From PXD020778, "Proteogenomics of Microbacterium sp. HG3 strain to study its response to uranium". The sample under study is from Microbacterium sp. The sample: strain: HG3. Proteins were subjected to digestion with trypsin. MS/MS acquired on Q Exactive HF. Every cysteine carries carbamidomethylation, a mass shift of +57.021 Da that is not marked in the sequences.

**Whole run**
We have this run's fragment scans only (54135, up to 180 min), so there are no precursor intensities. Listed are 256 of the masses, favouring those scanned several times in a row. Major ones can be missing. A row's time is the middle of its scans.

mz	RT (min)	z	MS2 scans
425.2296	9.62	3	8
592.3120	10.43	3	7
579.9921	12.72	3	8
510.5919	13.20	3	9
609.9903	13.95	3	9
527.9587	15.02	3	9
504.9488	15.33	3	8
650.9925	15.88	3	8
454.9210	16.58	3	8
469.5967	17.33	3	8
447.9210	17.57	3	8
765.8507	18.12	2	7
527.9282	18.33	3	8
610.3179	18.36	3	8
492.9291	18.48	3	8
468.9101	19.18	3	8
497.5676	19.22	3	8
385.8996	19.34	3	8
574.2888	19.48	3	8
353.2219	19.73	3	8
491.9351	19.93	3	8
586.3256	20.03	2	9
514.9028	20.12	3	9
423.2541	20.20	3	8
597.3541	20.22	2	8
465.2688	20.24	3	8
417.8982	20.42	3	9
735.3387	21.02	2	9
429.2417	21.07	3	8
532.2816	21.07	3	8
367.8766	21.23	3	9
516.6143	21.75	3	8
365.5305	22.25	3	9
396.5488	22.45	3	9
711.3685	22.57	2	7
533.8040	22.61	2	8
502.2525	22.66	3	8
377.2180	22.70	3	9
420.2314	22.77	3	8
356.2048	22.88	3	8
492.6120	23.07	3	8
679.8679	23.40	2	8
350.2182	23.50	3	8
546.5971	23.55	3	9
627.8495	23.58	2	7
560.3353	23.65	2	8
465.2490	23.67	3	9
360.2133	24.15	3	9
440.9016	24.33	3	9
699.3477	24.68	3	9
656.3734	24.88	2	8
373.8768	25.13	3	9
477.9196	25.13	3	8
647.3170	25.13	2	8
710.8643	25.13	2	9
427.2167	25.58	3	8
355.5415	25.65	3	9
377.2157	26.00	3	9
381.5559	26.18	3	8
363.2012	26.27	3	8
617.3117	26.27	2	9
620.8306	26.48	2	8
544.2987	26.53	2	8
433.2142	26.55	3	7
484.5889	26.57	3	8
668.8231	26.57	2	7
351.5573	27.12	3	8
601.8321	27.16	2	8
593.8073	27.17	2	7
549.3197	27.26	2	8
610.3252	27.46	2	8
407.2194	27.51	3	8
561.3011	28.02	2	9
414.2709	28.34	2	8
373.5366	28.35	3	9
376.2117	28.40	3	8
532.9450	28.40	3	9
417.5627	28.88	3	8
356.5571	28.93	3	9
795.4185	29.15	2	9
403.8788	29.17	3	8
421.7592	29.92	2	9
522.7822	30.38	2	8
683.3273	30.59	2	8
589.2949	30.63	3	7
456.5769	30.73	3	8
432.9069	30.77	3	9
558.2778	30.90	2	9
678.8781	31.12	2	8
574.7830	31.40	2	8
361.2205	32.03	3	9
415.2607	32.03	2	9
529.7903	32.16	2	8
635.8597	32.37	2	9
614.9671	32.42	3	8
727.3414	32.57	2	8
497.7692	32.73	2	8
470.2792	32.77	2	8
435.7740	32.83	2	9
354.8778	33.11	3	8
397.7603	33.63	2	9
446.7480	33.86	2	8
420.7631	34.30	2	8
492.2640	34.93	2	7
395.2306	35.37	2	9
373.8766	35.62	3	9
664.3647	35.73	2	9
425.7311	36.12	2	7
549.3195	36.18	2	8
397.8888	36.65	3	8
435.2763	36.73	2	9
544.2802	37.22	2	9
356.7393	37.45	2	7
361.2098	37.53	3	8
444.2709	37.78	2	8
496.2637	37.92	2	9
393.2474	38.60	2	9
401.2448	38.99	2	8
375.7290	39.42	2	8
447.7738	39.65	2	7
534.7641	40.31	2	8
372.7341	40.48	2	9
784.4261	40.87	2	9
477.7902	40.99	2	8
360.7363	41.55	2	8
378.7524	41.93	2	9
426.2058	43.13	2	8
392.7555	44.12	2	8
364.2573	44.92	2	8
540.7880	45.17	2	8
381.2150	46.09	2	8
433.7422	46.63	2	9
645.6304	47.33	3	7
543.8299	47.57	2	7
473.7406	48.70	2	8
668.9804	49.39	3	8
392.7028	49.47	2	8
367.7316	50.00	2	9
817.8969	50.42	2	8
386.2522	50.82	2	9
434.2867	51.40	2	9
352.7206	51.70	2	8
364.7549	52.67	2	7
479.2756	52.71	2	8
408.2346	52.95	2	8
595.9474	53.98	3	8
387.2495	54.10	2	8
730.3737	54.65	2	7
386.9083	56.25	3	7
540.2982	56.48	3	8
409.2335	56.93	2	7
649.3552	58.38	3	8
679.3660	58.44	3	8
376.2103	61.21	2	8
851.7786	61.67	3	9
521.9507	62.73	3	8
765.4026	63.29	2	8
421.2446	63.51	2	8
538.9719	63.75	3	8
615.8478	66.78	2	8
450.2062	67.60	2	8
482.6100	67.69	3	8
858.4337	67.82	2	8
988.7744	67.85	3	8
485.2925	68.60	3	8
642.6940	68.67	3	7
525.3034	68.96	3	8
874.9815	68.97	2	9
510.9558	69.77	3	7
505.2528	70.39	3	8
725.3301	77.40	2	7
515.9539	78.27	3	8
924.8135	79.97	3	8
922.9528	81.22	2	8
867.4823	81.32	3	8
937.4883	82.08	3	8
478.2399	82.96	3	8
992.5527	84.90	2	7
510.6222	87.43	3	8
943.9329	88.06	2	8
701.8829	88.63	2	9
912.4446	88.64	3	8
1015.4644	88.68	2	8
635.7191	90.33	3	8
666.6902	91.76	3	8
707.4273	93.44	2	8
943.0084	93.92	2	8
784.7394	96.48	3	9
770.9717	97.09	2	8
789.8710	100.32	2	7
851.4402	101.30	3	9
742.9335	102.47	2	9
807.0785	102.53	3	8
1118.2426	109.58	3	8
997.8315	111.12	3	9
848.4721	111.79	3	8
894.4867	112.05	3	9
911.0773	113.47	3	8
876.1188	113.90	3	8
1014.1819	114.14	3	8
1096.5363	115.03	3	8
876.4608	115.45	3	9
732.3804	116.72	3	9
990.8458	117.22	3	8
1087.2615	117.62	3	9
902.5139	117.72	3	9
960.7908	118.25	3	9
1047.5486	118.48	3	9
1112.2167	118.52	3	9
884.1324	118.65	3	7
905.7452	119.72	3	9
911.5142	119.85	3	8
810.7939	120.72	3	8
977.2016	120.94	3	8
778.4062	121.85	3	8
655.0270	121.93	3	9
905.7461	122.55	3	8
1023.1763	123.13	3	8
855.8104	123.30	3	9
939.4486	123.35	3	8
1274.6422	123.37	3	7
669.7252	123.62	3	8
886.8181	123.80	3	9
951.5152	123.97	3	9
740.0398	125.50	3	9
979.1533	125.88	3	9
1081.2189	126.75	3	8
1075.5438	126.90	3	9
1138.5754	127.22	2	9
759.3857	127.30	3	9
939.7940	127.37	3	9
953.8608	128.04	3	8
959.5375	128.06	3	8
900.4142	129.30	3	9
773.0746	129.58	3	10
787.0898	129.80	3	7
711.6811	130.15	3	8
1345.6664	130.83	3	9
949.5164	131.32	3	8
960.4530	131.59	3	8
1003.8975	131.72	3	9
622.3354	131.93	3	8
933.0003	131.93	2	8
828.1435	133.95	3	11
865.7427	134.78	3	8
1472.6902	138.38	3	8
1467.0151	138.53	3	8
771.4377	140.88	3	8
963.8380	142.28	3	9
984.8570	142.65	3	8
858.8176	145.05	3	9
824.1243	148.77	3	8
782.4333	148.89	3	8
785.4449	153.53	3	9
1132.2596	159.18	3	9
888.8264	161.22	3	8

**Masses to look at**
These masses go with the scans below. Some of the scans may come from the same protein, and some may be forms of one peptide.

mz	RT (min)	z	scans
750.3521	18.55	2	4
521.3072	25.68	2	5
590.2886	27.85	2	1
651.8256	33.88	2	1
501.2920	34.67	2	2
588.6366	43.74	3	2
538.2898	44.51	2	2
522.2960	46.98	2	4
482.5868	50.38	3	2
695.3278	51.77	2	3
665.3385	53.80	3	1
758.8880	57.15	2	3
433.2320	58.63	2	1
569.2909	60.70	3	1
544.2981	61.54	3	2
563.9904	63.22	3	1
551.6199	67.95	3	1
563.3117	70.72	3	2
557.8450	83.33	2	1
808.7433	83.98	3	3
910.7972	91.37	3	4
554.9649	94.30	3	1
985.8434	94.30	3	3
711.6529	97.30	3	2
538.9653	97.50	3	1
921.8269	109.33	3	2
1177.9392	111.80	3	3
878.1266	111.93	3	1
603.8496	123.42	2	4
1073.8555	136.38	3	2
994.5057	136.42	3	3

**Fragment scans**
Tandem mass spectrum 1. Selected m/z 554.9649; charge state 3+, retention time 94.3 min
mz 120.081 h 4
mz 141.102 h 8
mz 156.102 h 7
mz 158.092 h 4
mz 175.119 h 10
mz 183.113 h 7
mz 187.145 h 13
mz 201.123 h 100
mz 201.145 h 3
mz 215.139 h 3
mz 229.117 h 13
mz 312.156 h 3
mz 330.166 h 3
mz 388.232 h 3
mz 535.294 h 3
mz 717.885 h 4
Match: DITLDTARELFAAAR
P(correct): 90%
Not ruled out: none
Peaks accounted for: F immonium (120.081), y1-NH3 (158.092), y1 (175.119), internal IT-CO (187.145), a2 (201.123), internal IT (215.139), b2 (229.117), b3-H2O (312.156), b3 (330.166), y4 (388.232), y5 (535.294), y13++ (717.885)

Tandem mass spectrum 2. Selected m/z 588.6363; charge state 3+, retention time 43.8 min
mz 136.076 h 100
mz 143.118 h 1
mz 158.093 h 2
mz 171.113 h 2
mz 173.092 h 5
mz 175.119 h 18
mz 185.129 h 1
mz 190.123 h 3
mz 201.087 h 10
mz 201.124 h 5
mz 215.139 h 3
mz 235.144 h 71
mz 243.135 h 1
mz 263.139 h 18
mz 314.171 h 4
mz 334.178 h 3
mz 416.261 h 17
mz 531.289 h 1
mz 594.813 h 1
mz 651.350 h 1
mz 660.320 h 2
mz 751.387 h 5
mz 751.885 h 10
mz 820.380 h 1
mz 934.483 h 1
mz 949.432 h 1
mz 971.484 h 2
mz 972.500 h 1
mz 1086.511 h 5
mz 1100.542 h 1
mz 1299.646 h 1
Match: YVAELAEATREDGAIR
P(correct): 99%
Not ruled out: none
Protein: MoxR-like ATPase (MLI01_16150, A0A4Y4B8H6, Microbacterium maritypicum)
Peaks accounted for: Y immonium (136.076), internal VA-CO (143.118), y1-NH3 (158.093), internal VA (171.113), internal AT (173.092), y1 (175.119), internal LA (185.129), internal AE (201.087), internal EL-CO (215.139), a2 (235.144), internal EL (243.135), b2 (263.139), internal AEL (314.171), b3 (334.178), y4 (416.261), y5 (531.289), y11++ (594.813), y12++ (651.350), y14++ (751.387), y9-NH3 (971.484), y10-NH3 (1100.542)

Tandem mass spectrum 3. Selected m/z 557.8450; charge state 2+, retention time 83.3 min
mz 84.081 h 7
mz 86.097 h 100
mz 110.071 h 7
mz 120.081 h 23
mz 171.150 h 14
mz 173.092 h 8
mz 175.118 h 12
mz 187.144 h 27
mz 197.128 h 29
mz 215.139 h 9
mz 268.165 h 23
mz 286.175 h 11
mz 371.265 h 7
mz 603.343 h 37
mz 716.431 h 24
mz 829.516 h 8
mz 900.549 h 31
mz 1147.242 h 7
Match: LTALLSVLER
P(correct): 99%
Not ruled out: none
Peaks accounted for: L/I immonium (86.097), internal TA (173.092), y1 (175.118), a2 (187.144), b2-H2O (197.128), b2 (215.139), b3-H2O (268.165), b3 (286.175), y5 (603.343), y6 (716.431), y7 (829.516), y8 (900.549)

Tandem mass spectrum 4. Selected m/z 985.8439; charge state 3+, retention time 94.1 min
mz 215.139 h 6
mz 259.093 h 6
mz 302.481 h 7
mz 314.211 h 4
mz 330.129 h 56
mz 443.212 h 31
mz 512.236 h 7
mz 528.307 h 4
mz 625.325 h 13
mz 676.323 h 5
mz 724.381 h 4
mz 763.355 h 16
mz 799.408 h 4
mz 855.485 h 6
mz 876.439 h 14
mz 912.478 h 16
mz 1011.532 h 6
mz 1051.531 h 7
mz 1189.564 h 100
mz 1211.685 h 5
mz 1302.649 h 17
Match: AEEILSLVGLEGQGEKLPSELSGGMQQR
P(correct): 90%
Not ruled out: none
Protein: Betaine/proline/choline family ABC transporter ATP-binding protein (NMQ05_00690, A0ACD4B6F9, Microbacterium maritypicum)
Peaks accounted for: internal EE (259.093), internal ILS (314.211), b3 (330.129), b4 (443.212), b6-H2O (625.325), y6 (676.323), y7 (763.355), b8 (855.485), y8 (876.439), y11 (1189.564), y12 (1302.649)

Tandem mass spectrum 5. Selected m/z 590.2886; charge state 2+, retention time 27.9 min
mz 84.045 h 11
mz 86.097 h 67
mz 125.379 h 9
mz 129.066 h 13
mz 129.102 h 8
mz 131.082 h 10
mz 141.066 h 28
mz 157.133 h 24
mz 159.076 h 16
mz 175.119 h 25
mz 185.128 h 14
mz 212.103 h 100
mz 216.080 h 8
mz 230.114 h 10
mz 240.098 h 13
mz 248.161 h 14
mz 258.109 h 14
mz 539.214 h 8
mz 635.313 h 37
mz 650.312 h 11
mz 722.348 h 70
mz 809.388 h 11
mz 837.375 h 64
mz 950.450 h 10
Match: GTALDSPEAYR
P(correct): 99%
Not ruled out: none
Peaks accounted for: E-H2O immonium (84.045), L/I immonium (86.097), a2 (131.082), b2-H2O (141.066), internal AL-CO (157.133), b2 (159.076), y1 (175.119), internal AL (185.128), b3-H2O (212.103), b3 (230.114), y5 (635.313), y6 (722.348), y7 (837.375)

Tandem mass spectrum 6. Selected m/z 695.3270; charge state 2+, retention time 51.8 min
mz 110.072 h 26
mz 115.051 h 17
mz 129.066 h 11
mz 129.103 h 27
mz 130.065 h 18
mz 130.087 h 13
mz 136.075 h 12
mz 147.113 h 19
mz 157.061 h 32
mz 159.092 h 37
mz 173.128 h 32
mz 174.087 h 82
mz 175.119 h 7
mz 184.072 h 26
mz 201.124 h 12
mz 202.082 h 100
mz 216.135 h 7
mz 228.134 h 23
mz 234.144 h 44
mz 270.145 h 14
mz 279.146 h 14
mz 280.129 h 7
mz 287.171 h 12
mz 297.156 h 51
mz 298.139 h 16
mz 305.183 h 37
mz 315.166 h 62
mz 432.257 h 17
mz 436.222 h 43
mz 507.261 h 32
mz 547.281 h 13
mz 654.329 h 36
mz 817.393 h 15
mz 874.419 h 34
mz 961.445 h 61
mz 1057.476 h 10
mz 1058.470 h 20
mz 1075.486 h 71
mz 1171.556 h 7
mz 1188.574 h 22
Match: NSLNSGYFAMASK
P(correct): 99%
Not ruled out: none
Protein: Transglycosylase domain-containing protein (PWF71_13060, A0AAJ5V9S9, Microbacterium maritypicum)
Peaks accounted for: y1-H2O (129.103), y1-NH3 (130.087), Y immonium (136.075), y1 (147.113), internal SL-CO (173.128), a2 (174.087), b2-H2O (184.072), internal SL (201.124), b2 (202.082), y2-H2O (216.135), internal LN (228.134), y2 (234.144), a3 (287.171), b3-H2O (297.156), b3-NH3 (298.139), y3 (305.183), b3 (315.166), y4 (436.222), y5 (507.261), y6 (654.329), y7 (817.393), y8 (874.419), y9 (961.445), y10-H2O (1057.476), y10-NH3 (1058.470), y10 (1075.486), y11-NH3 (1171.556), y11 (1188.574)

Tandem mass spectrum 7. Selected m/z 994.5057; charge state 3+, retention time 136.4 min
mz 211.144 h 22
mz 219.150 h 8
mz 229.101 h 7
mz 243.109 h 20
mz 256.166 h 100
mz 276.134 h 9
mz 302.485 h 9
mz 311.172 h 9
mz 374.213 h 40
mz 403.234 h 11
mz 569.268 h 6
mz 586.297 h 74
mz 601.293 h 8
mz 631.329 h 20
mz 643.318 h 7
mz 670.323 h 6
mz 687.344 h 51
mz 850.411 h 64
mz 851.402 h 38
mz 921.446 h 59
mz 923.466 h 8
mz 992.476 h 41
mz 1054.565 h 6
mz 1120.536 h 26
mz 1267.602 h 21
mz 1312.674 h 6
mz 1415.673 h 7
Match: GVVFPMPVNLGTINQFFQAAYTPDQAR
P(correct): 90%
Not ruled out: none
Peaks accounted for: internal PM (229.101), internal NQ (243.109), b3 (256.166), internal QF (276.134), internal PVN (311.172), y3 (374.213), b4 (403.234), y5-NH3 (569.268), y5 (586.297), b6 (631.329), y6-NH3 (670.323), y6 (687.344), y7 (850.411), y8 (921.446), b9-H2O (923.466), y9 (992.476), b10 (1054.565), y10 (1120.536), y11 (1267.602)

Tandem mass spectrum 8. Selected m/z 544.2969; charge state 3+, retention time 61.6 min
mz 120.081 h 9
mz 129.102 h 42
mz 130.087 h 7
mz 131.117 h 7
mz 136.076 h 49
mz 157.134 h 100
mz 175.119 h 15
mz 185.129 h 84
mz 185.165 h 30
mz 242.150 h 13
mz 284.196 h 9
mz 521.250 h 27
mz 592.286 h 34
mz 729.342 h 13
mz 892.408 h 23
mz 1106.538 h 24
Match: ALVLQTLYHAGAMSR
P(correct): 99%
Not ruled out: none
Protein: ROK family transcriptional regulator (PWF71_04870, A0AAJ6AQM3, Microbacterium maritypicum)
Peaks accounted for: Y immonium (136.076), a2 (157.134), y1 (175.119), b2 (185.129), internal LQ (242.150), b3 (284.196), y5 (521.250), y6 (592.286), y7 (729.342), y8 (892.408), y10 (1106.538)

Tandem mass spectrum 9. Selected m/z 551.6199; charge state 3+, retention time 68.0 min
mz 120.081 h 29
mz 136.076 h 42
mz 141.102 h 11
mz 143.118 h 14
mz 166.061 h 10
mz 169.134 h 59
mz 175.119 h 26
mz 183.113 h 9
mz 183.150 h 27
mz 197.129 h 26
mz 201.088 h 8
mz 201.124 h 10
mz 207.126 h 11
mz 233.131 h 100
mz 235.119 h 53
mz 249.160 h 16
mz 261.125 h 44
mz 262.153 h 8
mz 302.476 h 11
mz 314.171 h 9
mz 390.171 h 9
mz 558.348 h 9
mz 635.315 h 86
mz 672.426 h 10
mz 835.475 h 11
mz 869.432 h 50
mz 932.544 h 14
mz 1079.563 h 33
Match: M(ox)LEALPLPHPFESR
P(correct): 99%
Not ruled out: none
Peaks accounted for: F immonium (120.081), y1 (175.119), b2-CH4SO (197.129), internal EA (201.088), internal PH-CO (207.126), a2 (233.131), internal PH (235.119), b2 (261.125), y2 (262.153), internal LEA (314.171), b3 (390.171), y5 (635.315), y7 (869.432), y9 (1079.563)

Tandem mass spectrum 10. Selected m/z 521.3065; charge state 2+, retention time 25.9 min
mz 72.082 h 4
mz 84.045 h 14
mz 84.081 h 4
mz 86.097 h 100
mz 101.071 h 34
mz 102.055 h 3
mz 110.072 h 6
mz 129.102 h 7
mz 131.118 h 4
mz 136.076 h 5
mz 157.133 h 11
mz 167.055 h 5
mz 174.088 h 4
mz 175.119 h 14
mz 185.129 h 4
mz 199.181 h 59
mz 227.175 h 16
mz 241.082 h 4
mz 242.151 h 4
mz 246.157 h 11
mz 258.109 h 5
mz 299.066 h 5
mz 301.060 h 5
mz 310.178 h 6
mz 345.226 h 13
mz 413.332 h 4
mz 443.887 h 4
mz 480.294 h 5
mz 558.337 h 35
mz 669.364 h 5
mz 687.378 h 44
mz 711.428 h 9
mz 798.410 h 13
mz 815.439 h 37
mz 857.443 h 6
Match: LLQEGGVVAR
P(correct): 99%
Not ruled out: none
Peaks accounted for: V immonium (72.082), E-H2O immonium (84.045), L/I immonium (86.097), Q immonium (101.071), E immonium (102.055), y1 (175.119), a2 (199.181), b2 (227.175), internal LQ (242.151), y2 (246.157), internal QE (258.109), y3 (345.226), y6 (558.337), y7-H2O (669.364), y7 (687.378), y8-NH3 (798.410), y8 (815.439)

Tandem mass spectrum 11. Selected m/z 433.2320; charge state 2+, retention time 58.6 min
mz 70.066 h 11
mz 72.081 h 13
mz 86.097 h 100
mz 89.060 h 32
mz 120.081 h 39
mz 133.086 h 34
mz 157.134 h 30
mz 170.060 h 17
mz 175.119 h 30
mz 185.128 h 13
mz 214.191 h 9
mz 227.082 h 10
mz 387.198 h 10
Match: no peptide assigned

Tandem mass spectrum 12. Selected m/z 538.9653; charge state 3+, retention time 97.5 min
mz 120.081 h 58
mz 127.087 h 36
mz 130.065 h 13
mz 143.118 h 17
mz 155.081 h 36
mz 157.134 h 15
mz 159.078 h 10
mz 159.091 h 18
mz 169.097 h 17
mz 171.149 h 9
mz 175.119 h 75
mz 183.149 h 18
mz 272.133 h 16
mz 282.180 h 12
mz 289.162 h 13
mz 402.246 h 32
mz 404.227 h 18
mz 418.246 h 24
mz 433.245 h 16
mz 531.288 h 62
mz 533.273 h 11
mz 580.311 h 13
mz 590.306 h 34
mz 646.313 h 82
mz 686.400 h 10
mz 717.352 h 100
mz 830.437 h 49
Match: GPIFASIVLADEINR
P(correct): 99%
Not ruled out: none
Protein: MoxR-like ATPase (MLI01_16150, A0A4Y4B8H6, Microbacterium maritypicum)
Peaks accounted for: F immonium (120.081), a2 (127.087), b2 (155.081), internal AS (159.078), y1 (175.119), y2-NH3 (272.133), y2 (289.162), y3 (402.246), y4 (531.288), y5 (646.313), y6 (717.352), y7 (830.437)

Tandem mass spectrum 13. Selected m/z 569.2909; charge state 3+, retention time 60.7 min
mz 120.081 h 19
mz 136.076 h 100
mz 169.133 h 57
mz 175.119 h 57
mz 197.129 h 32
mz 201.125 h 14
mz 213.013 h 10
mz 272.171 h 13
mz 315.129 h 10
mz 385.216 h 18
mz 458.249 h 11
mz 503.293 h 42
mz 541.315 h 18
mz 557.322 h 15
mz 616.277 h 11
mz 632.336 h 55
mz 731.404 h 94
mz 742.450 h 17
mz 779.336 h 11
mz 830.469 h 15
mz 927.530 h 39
Match: AGGEMVAYPVVETVQR
P(correct): 99%
Not ruled out: none
Peaks accounted for: Y immonium (136.076), internal PV-CO (169.133), y1 (175.119), internal PV (197.129), internal TV (201.125), b4 (315.129), y3-NH3 (385.216), y4 (503.293), b7 (616.277), y5 (632.336), y6 (731.404), b8 (779.336), y7 (830.469), y8 (927.530)

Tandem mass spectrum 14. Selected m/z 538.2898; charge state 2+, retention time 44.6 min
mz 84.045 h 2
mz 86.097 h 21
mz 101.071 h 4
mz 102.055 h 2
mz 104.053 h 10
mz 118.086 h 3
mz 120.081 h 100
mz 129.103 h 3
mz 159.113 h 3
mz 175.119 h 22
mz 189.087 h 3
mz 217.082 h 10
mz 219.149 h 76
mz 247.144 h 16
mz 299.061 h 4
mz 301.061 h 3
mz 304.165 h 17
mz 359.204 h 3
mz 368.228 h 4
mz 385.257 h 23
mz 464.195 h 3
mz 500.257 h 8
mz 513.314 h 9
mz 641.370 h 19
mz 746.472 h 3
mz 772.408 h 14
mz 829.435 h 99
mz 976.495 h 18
Match: VFGMQQPIR
P(correct): 99%
Not ruled out: none
Peaks accounted for: Q-NH3 immonium (84.045), L/I immonium (86.097), Q immonium (101.071), M immonium (104.053), F immonium (120.081), y1 (175.119), a2 (219.149), b2 (247.144), b3 (304.165), y3-NH3 (368.228), y3 (385.257), internal FGMQ (464.195), y4 (513.314), y5 (641.370), y6 (772.408), y7 (829.435), y8 (976.495)

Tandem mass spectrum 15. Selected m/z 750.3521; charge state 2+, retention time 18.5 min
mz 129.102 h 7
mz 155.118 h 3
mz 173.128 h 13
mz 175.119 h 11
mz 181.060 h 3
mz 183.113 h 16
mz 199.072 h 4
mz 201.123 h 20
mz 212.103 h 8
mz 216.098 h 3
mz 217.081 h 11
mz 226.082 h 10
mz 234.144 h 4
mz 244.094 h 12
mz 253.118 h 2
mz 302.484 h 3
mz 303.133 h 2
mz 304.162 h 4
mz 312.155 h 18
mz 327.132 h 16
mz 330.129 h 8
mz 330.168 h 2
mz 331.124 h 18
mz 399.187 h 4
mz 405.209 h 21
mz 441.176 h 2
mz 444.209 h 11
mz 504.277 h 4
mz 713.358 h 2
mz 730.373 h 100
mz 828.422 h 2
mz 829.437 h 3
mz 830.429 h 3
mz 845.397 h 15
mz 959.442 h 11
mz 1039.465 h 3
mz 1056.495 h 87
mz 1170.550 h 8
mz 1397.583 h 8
Match: ISENPNDPEVTER
P(correct): 99%
Not ruled out: none
Peaks accounted for: a2 (173.128), y1 (175.119), b2-H2O (183.113), internal SE-H2O (199.072), b2 (201.123), internal NP (212.103), internal EN-CO (216.098), internal SE (217.081), internal EN-H2O (226.082), internal EN (244.094), y2 (304.162), b3-H2O (312.155), internal PND (327.132), b3 (330.168), internal SEN (331.124), y3 (405.209), b4 (444.209), y4 (504.277), y6 (730.373), y7 (845.397), y8 (959.442), y9-NH3 (1039.465), y9 (1056.495)

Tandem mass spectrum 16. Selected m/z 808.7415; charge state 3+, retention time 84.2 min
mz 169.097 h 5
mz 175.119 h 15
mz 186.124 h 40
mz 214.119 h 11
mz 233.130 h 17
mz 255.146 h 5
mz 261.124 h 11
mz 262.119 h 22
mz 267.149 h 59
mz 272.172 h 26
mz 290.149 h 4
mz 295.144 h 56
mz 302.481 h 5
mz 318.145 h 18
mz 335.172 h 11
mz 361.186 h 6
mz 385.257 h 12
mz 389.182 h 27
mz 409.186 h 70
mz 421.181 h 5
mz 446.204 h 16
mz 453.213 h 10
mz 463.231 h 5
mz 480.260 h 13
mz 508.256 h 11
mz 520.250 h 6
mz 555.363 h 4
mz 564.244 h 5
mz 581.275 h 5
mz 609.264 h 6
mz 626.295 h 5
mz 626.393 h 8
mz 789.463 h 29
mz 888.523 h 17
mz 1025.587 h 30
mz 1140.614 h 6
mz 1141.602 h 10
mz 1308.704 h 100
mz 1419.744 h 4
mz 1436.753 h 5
Match: FFNVYGPYQPADHVYAAVIPR
P(correct): 99%
Not ruled out: none
Peaks accounted for: internal PA (169.097), y1 (175.119), internal NV-CO (186.124), internal NV (214.119), internal PY-CO (233.130), y2-NH3 (255.146), internal PY (261.124), internal FN (262.119), a2 (267.149), y2 (272.172), b2 (295.144), internal YGP (318.145), internal FNV (361.186), y3 (385.257), internal PYQ (389.182), b3 (409.186), internal PADH (421.181), internal GPYQ (446.204), a4 (480.260), b4 (508.256), internal PADHV (520.250), y5 (555.363), y6 (626.393), y7 (789.463), y8 (888.523), y9 (1025.587), y10 (1140.614), y12 (1308.704), y13-NH3 (1419.744), y13 (1436.753)

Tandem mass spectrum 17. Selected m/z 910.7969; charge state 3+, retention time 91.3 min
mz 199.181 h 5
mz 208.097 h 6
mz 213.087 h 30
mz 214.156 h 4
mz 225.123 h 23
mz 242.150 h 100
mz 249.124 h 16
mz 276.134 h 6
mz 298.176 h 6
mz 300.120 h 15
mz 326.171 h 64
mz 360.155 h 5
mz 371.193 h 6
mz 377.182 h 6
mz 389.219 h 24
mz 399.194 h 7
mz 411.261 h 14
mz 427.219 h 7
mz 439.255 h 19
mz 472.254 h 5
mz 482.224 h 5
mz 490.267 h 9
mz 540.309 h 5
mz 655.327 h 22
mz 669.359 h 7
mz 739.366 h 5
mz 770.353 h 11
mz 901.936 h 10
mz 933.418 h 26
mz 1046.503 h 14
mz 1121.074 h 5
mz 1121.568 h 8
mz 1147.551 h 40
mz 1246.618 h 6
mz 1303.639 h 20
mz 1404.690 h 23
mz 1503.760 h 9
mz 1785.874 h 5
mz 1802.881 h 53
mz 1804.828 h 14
Match: IQFTPDLLPSDVTGVTIYDQQSHR
P(correct): 99%
Not ruled out: none
Protein: MoxR-like ATPase (MLI01_16150, A0A4Y4B8H6, Microbacterium maritypicum)
Peaks accounted for: internal PD (213.087), a2 (214.156), b2-NH3 (225.123), b2 (242.150), internal FT (249.124), internal QF (276.134), internal LPS (298.176), internal PSD (300.120), internal PDL (326.171), internal QFT (377.182), b3 (389.219), internal LLPS (411.261), internal TPDL (427.219), internal PDLL (439.255), b4-H2O (472.254), b4 (490.267), y5 (655.327), y6 (770.353), y16++ (901.936), y7 (933.418), y8 (1046.503), y9 (1147.551), y10 (1246.618), y11 (1303.639), y12 (1404.690), y13 (1503.760), y16 (1802.881)

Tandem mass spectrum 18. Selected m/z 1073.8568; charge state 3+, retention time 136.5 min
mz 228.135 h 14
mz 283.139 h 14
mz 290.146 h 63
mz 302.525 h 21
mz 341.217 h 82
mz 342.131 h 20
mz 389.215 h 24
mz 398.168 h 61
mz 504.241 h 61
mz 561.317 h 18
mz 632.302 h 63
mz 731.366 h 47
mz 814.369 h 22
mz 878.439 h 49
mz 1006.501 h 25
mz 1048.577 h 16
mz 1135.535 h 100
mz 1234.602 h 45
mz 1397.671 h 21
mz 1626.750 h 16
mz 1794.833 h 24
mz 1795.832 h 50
Match: IVQIGTPEDILMDPANDYVEQFVQDVDR
P(correct): 90%
Not ruled out: none
Protein: Betaine/proline/choline family ABC transporter ATP-binding protein (NMQ05_00690, A0ACD4B6F9, Microbacterium maritypicum)
Peaks accounted for: internal VQ (228.135), internal PAN (283.139), y2 (290.146), b3 (341.217), internal PED (342.131), y3 (389.215), internal DPAN (398.168), y4 (504.241), y5 (632.302), y6 (731.366), y7 (878.439), y8 (1006.501), b10-H2O (1048.577), y9 (1135.535), y10 (1234.602), y11 (1397.671), y13 (1626.750), y15 (1794.833), y15 13C (1795.832)

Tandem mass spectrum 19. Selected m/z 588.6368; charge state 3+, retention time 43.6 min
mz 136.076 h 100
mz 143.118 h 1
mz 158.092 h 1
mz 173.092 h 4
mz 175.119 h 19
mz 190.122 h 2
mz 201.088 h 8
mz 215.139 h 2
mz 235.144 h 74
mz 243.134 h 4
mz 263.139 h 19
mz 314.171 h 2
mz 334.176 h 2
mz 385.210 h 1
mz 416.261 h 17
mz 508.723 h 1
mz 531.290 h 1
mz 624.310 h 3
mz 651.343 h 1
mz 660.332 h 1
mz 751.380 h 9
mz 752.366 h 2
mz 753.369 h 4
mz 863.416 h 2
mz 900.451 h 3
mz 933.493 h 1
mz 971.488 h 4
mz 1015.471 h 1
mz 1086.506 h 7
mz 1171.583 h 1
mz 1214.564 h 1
The same precursor as scan 2 and at about the same time. Recurring here: that scan's b2, b3, y1, y4, y5, y12++ and y14++.
Match: YVAELAEATREDGAIR
P(correct): 90%
Not ruled out: none
Protein: MoxR-like ATPase (MLI01_16150, A0A4Y4B8H6, Microbacterium maritypicum)
Peaks accounted for: Y immonium (136.076), y1-NH3 (158.092), internal AT (173.092), y1 (175.119), internal AE (201.088), internal EL-CO (215.139), a2 (235.144), internal EL (243.134), b2 (263.139), internal AEL (314.171), b3 (334.176), internal AELA (385.210), y4 (416.261), y5 (531.290), y12++ (651.343), y6 (660.332), y14++ (751.380), y8-NH3 (900.451), y9-NH3 (971.488), y11-NH3 (1171.583)

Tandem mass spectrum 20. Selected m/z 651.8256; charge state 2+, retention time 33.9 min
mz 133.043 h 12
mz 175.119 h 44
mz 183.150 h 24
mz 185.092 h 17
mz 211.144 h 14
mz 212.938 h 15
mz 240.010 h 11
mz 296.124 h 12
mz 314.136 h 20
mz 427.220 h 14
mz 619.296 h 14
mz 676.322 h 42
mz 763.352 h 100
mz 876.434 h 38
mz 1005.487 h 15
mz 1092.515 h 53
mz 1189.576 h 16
Compared with scan 4, this peptide measures about 1652.87 Da lighter. Recurring here: that scan's y6, y7, y8 and y11.
Match: LPSELSGGMQQR
P(correct): 99%
Not ruled out: none
Protein: Betaine/proline/choline family ABC transporter ATP-binding protein (NMQ05_00690, A0ACD4B6F9, Microbacterium maritypicum)
Peaks accounted for: y1 (175.119), a2 (183.150), internal PS (185.092), b2 (211.144), internal PSE-H2O (296.124), internal PSE (314.136), b4 (427.220), y5 (619.296), y6 (676.322), y7 (763.352), y8 (876.434), y9 (1005.487), y10 (1092.515), y11 (1189.576)

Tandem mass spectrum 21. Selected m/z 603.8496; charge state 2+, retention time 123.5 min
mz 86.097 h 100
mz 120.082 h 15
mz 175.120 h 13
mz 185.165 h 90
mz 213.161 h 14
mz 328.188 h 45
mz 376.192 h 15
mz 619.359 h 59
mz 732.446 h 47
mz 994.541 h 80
Match: VLDFILSMLR
P(correct): 99%
Not ruled out: none
Peaks accounted for: L/I immonium (86.097), F immonium (120.082), y1 (175.120), a2 (185.165), b2 (213.161), b3 (328.188), y5 (619.359), y6 (732.446), y8 (994.541)

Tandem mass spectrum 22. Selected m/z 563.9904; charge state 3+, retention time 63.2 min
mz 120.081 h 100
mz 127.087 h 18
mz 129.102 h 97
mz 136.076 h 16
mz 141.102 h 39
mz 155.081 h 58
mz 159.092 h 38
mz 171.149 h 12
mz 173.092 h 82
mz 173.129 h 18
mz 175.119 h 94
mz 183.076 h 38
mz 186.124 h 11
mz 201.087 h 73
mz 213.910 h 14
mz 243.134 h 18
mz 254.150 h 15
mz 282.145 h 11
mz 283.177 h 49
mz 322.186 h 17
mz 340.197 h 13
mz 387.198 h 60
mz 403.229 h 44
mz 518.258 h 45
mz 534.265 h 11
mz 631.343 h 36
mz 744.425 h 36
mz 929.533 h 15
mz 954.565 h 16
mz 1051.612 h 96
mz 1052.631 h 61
Match: EAVGPGKPPILIDIDR
P(correct): 99%
Not ruled out: none
Protein: ROK family transcriptional regulator (PWF71_04870, A0AAJ6AQM3, Microbacterium maritypicum)
Peaks accounted for: internal GP-CO (127.087), internal GP (155.081), a2 (173.092), y1 (175.119), b2-H2O (183.076), internal GK (186.124), b2 (201.087), internal VGP (254.150), b3-H2O (282.145), internal PGK (283.177), internal GPGK (340.197), y3 (403.229), y4 (518.258), y5 (631.343), y6 (744.425), y8 (954.565), y9 (1051.612)

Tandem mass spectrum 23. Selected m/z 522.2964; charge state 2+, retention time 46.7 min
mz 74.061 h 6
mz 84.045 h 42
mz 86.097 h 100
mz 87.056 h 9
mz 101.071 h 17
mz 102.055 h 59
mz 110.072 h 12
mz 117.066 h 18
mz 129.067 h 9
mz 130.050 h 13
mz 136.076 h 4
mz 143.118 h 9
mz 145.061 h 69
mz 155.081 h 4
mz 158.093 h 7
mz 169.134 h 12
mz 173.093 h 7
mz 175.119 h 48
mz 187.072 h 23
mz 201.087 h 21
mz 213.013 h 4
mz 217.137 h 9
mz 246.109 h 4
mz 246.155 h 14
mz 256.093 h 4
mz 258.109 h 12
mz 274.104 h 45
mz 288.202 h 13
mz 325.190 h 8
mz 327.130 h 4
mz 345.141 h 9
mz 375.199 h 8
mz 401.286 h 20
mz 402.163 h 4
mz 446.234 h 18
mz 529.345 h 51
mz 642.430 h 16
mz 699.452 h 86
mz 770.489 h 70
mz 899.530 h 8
Match: SGEAGIQLLR
P(correct): 99%
Not ruled out: none
Protein: Imidazole glycerol phosphate synthase subunit HisH (hisH, A0ACD4B8W2, Microbacterium maritypicum)
Peaks accounted for: E-H2O immonium (84.045), L/I immonium (86.097), Q immonium (101.071), E immonium (102.055), a2 (117.066), internal AG (129.067), b2 (145.061), y1-NH3 (158.093), internal EA-CO (173.093), y1 (175.119), internal GE (187.072), internal EA (201.087), a3 (246.109), b3-H2O (256.093), internal GEA (258.109), b3 (274.104), y2 (288.202), b4-H2O (327.130), b4 (345.141), y3 (401.286), b5 (402.163), y4 (529.345), y5 (642.430), y6 (699.452), y7 (770.489), y8 (899.530)

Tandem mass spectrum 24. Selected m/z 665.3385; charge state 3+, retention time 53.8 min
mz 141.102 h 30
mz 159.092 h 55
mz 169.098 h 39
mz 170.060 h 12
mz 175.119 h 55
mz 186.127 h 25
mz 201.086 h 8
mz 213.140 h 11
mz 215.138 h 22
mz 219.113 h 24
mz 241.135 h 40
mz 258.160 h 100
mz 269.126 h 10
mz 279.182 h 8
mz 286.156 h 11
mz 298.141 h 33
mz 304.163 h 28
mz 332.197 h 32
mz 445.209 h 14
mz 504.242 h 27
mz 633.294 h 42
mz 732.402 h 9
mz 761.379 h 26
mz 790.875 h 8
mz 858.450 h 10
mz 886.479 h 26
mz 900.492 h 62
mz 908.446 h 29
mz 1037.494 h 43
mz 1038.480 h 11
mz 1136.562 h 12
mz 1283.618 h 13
Match: WVKPAEFVEFKEEAER
P(correct): 99%
Not ruled out: none
Protein: Lipoyl synthase (lipA, A0AAD3X4S4, Microbacterium maritypicum)
Peaks accounted for: internal PA-CO (141.102), W immonium (159.092), internal PA (169.098), y1 (175.119), internal AE (201.086), a2 (258.160), b2 (286.156), internal PAE (298.141), y2 (304.163), internal PAEF (445.209), y4 (504.242), y5 (633.294), y6 (761.379), y13++ (790.875), b7 (858.450), y7 (908.446), y8 (1037.494), y9 (1136.562), y10 (1283.618)

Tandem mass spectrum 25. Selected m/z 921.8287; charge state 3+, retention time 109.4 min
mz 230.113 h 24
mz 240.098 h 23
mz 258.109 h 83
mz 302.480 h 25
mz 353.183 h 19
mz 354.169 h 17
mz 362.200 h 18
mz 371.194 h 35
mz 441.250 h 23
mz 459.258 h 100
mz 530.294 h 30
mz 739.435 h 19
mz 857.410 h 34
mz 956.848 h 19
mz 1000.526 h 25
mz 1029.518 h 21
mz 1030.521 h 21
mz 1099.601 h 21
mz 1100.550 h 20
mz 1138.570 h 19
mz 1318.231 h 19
Match: QEIVGLVLASM(ox)LAEGHVLLEDAPGTGK
P(correct): 90%
Not ruled out: none
Protein: MoxR-like ATPase (MLI01_16150, A0A4Y4B8H6, Microbacterium maritypicum)
Peaks accounted for: a2 (230.113), b2-H2O (240.098), b2 (258.109), b3-H2O (353.183), b3-NH3 (354.169), y4 (362.200), b3 (371.194), y5-H2O (441.250), y5 (459.258), y6 (530.294), b7 (739.435), y10 (1000.526), y11 (1099.601)

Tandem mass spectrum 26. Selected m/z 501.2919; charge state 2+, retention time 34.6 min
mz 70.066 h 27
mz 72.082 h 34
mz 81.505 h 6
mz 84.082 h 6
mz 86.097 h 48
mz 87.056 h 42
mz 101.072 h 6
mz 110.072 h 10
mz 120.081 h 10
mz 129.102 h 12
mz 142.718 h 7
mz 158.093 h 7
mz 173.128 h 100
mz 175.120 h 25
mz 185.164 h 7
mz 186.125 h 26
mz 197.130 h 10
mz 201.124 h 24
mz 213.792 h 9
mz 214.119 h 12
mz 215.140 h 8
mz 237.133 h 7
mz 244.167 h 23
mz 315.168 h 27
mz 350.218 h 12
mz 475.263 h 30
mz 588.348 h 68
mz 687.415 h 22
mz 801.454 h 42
Match: SLNVLTQAR
P(correct): 99%
Not ruled out: none
Protein: Lipoyl synthase (lipA, A0AAD3X4S4, Microbacterium maritypicum)
Peaks accounted for: V immonium (72.082), L/I immonium (86.097), N immonium (87.056), Q immonium (101.072), y1-NH3 (158.093), a2 (173.128), y1 (175.120), internal NV-CO (186.125), internal LT-H2O (197.130), b2 (201.124), internal NV (214.119), internal LT (215.140), b3 (315.168), y4 (475.263), y5 (588.348), y6 (687.415), y7 (801.454)

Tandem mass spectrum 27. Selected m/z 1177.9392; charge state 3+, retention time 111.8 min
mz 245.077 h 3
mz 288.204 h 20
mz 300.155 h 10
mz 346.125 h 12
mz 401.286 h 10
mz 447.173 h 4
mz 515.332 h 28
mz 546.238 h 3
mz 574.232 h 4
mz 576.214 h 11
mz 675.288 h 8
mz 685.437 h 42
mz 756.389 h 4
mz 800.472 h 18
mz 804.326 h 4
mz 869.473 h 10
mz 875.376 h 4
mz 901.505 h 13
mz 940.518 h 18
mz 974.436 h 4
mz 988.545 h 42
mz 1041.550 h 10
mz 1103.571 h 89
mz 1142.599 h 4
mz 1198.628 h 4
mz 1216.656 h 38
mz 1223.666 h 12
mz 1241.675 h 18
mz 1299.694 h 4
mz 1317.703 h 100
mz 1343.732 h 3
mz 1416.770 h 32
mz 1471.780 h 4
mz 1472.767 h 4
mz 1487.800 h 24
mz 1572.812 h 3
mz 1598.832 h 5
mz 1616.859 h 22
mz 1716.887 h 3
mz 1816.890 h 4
Match: VNGELKDLATTVTETDEVEAVTIDSTDGLNILR
P(correct): 99%
Not ruled out: none
Peaks accounted for: internal DE (245.077), y2 (288.204), internal GEL (300.155), internal ETD (346.125), y3 (401.286), internal TETD (447.173), y4 (515.332), y6 (685.437), b7 (756.389), y7 (800.472), b8 (869.473), y8 (901.505), b9 (940.518), y9 (988.545), b10 (1041.550), y10 (1103.571), b11 (1142.599), y11-H2O (1198.628), y11 (1216.656), b12-H2O (1223.666), b12 (1241.675), y12-H2O (1299.694), y12 (1317.703), y13 (1416.770), b14 (1471.780), y14 (1487.800), b15 (1572.812), y15-H2O (1598.832), y15 (1616.859), y32++ (1716.887), b17 (1816.890)

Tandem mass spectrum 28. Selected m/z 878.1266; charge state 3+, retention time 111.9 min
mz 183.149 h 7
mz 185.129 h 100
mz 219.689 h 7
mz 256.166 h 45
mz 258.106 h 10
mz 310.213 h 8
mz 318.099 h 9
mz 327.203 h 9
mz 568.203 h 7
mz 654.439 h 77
Match: ALAADSDILLM(ox)DEAFSALDPLIRR
P(correct): 60%
Not ruled out: none
Protein: Betaine/proline/choline family ABC transporter ATP-binding protein (NMQ05_00690, A0ACD4B6F9, Microbacterium maritypicum), if the peptide is right
Peaks accounted for: b2 (185.129), b3 (256.166), b4 (327.203), y5 (654.439)

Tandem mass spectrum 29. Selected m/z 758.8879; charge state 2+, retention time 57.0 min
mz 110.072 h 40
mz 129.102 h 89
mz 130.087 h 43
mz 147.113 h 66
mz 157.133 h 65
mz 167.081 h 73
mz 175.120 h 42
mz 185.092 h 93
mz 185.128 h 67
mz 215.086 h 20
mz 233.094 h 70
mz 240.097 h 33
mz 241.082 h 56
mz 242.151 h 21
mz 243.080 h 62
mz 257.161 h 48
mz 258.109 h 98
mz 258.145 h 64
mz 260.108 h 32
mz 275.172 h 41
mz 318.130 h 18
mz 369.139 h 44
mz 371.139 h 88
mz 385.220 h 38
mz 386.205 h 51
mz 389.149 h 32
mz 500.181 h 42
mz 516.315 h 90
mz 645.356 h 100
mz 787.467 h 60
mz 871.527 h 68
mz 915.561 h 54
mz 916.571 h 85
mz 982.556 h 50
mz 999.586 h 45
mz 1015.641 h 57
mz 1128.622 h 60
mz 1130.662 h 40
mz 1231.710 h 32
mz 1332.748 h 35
Match: EMQEQLLELQQK
P(correct): 95%
Not ruled out: none
Protein: Betaine/proline/choline family ABC transporter ATP-binding protein (NMQ05_00690, A0ACD4B6F9, Microbacterium maritypicum)
Peaks accounted for: y1-H2O (129.102), y1-NH3 (130.087), y1 (147.113), a2 (233.094), internal QE-H2O (240.097), internal QL (242.151), b2-H2O (243.080), y2-H2O (257.161), internal QE (258.109), y2-NH3 (258.145), internal MQ (260.108), y2 (275.172), b3-H2O (371.139), y3-H2O (385.220), y3-NH3 (386.205), b3 (389.149), b4-H2O (500.181), y4 (516.315), y5 (645.356), y7 (871.527), y8-NH3 (982.556), y8 (999.586), y9 (1128.622)

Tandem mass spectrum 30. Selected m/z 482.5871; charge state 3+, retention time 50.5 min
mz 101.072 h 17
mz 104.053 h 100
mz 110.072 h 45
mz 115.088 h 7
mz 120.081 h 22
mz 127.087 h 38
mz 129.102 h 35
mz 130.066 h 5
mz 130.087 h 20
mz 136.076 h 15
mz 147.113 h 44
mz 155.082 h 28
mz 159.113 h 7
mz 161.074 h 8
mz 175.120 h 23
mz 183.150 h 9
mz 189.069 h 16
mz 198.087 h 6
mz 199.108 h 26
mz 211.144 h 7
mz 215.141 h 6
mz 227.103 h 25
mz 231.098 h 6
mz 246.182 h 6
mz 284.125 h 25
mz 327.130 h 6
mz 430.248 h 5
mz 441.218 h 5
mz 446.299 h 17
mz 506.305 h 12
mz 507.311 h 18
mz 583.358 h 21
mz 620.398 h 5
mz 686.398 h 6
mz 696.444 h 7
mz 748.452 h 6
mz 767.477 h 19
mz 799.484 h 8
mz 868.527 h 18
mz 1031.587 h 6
Match: MGPEYTALHSLVK
P(correct): 99%
Not ruled out: none
Protein: Lipoyl synthase (lipA, A0AAD3X4S4, Microbacterium maritypicum)
Peaks accounted for: M immonium (104.053), H immonium (110.072), internal GP-CO (127.087), y1-H2O (129.102), y1-NH3 (130.087), Y immonium (136.076), y1 (147.113), internal GP (155.082), a2 (161.074), b2 (189.069), internal PE-CO (199.108), y4-NH3++ (215.141), internal PE (227.103), y2 (246.182), internal GPE (284.125), y4 (446.299), y5 (583.358), y6 (696.444), y7 (767.477), y8 (868.527), y9 (1031.587)

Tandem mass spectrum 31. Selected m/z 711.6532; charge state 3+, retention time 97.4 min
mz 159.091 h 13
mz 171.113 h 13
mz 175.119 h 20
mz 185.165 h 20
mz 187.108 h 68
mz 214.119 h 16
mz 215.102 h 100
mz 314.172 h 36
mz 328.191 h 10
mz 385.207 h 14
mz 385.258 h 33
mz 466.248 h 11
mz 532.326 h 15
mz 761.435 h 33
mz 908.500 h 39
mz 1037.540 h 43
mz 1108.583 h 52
Match: not identified

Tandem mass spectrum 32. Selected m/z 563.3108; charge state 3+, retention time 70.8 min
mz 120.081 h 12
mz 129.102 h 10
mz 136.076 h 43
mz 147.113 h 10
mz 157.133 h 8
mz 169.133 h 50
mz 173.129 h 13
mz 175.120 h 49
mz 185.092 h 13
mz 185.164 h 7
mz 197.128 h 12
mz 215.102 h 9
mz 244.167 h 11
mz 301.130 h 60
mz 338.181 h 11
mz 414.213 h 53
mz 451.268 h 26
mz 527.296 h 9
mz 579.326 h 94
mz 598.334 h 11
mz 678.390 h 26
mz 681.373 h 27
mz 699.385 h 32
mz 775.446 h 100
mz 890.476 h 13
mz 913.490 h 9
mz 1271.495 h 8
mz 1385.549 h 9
Match: YHLLATVDPVQLYR
P(correct): 99%
Not ruled out: none
Protein: Membrane fusion protein biotin-lipoyl like domain-containing protein (PWF71_10635, A0AAJ5V940, Microbacterium maritypicum)
Peaks accounted for: Y immonium (136.076), internal PV-CO (169.133), y1 (175.120), internal PV (197.128), internal VD (215.102), b2 (301.130), y2 (338.181), b3 (414.213), y3 (451.268), b4 (527.296), y4 (579.326), b5 (598.334), y5 (678.390), b6-H2O (681.373), b6 (699.385), y6 (775.446), y7 (890.476), b8 (913.490)

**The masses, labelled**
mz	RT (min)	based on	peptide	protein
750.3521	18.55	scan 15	ISENPNDPEVTER	-
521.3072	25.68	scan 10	LLQEGGVVAR	-
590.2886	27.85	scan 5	GTALDSPEAYR	-
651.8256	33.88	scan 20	LPSELSGGMQQR	Betaine/proline/choline family ABC transporter ATP-binding protein (A0ACD4B6F9)
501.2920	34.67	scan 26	SLNVLTQAR	lipA
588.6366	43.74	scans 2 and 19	YVAELAEATREDGAIR	MoxR-like ATPase (A0A4Y4B8H6)
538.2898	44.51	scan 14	VFGMQQPIR	-
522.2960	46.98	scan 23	SGEAGIQLLR	hisH
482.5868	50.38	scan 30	MGPEYTALHSLVK	lipA
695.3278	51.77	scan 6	NSLNSGYFAMASK	Transglycosylase domain-containing protein (A0AAJ5V9S9)
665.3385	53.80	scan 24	WVKPAEFVEFKEEAER	lipA
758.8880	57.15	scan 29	EMQEQLLELQQK	Betaine/proline/choline family ABC transporter ATP-binding protein (A0ACD4B6F9)
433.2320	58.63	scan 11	unlabelled	-
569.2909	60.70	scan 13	AGGEMVAYPVVETVQR	-
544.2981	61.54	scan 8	ALVLQTLYHAGAMSR	ROK family transcriptional regulator (A0AAJ6AQM3)
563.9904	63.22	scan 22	EAVGPGKPPILIDIDR	ROK family transcriptional regulator (A0AAJ6AQM3)
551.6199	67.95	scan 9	M(ox)LEALPLPHPFESR	-
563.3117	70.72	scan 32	YHLLATVDPVQLYR	Membrane fusion protein biotin-lipoyl like domain-containing protein (A0AAJ5V940)
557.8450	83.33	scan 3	LTALLSVLER	-
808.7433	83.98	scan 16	FFNVYGPYQPADHVYAAVIPR	-
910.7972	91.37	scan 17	IQFTPDLLPSDVTGVTIYDQQSHR	MoxR-like ATPase (A0A4Y4B8H6)
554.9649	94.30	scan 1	DITLDTARELFAAAR	-
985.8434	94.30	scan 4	AEEILSLVGLEGQGEKLPSELSGGMQQR	Betaine/proline/choline family ABC transporter ATP-binding protein (A0ACD4B6F9)
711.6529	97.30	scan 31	unlabelled	-
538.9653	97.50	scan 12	GPIFASIVLADEINR	MoxR-like ATPase (A0A4Y4B8H6)
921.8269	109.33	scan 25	QEIVGLVLASM(ox)LAEGHVLLEDAPGTGK	MoxR-like ATPase (A0A4Y4B8H6)
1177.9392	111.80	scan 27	VNGELKDLATTVTETDEVEAVTIDSTDGLNILR	-
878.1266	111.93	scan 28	ALAADSDILLM(ox)DEAFSALDPLIRR (uncertain)	Betaine/proline/choline family ABC transporter ATP-binding protein (A0ACD4B6F9), if the peptide is right
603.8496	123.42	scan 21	VLDFILSMLR	-
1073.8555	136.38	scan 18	IVQIGTPEDILMDPANDYVEQFVQDVDR	Betaine/proline/choline family ABC transporter ATP-binding protein (A0ACD4B6F9)
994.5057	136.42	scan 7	GVVFPMPVNLGTINQFFQAAYTPDQAR	-

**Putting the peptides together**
- Scans 2, 12, 17, 19 and 25: 4 peptides of MoxR-like ATPase (MLI01_16150, A0A4Y4B8H6, Microbacterium maritypicum). These scans cover residues 30-56, 74-97, 103-117 and 231-246 of its 323 residues.
- Scans 4, 18, 20 and 29: 4 peptides of Betaine/proline/choline family ABC transporter ATP-binding protein (NMQ05_00690, A0ACD4B6F9, Microbacterium maritypicum). These scans cover residues 144-171, 201-212 and 242-269 of its 433 residues. Scan 28 may belong here too.
- Scans 8 and 22: 2 peptides of ROK family transcriptional regulator (PWF71_04870, A0AAJ6AQM3, Microbacterium maritypicum). These scans cover residues 46-60 and 94-109 of its 395 residues.
- Scans 24, 26 and 30: 3 peptides of Lipoyl synthase (lipA, A0AAD3X4S4, Microbacterium maritypicum). These scans cover residues 35-47, 200-208 and 262-277 of its 329 residues.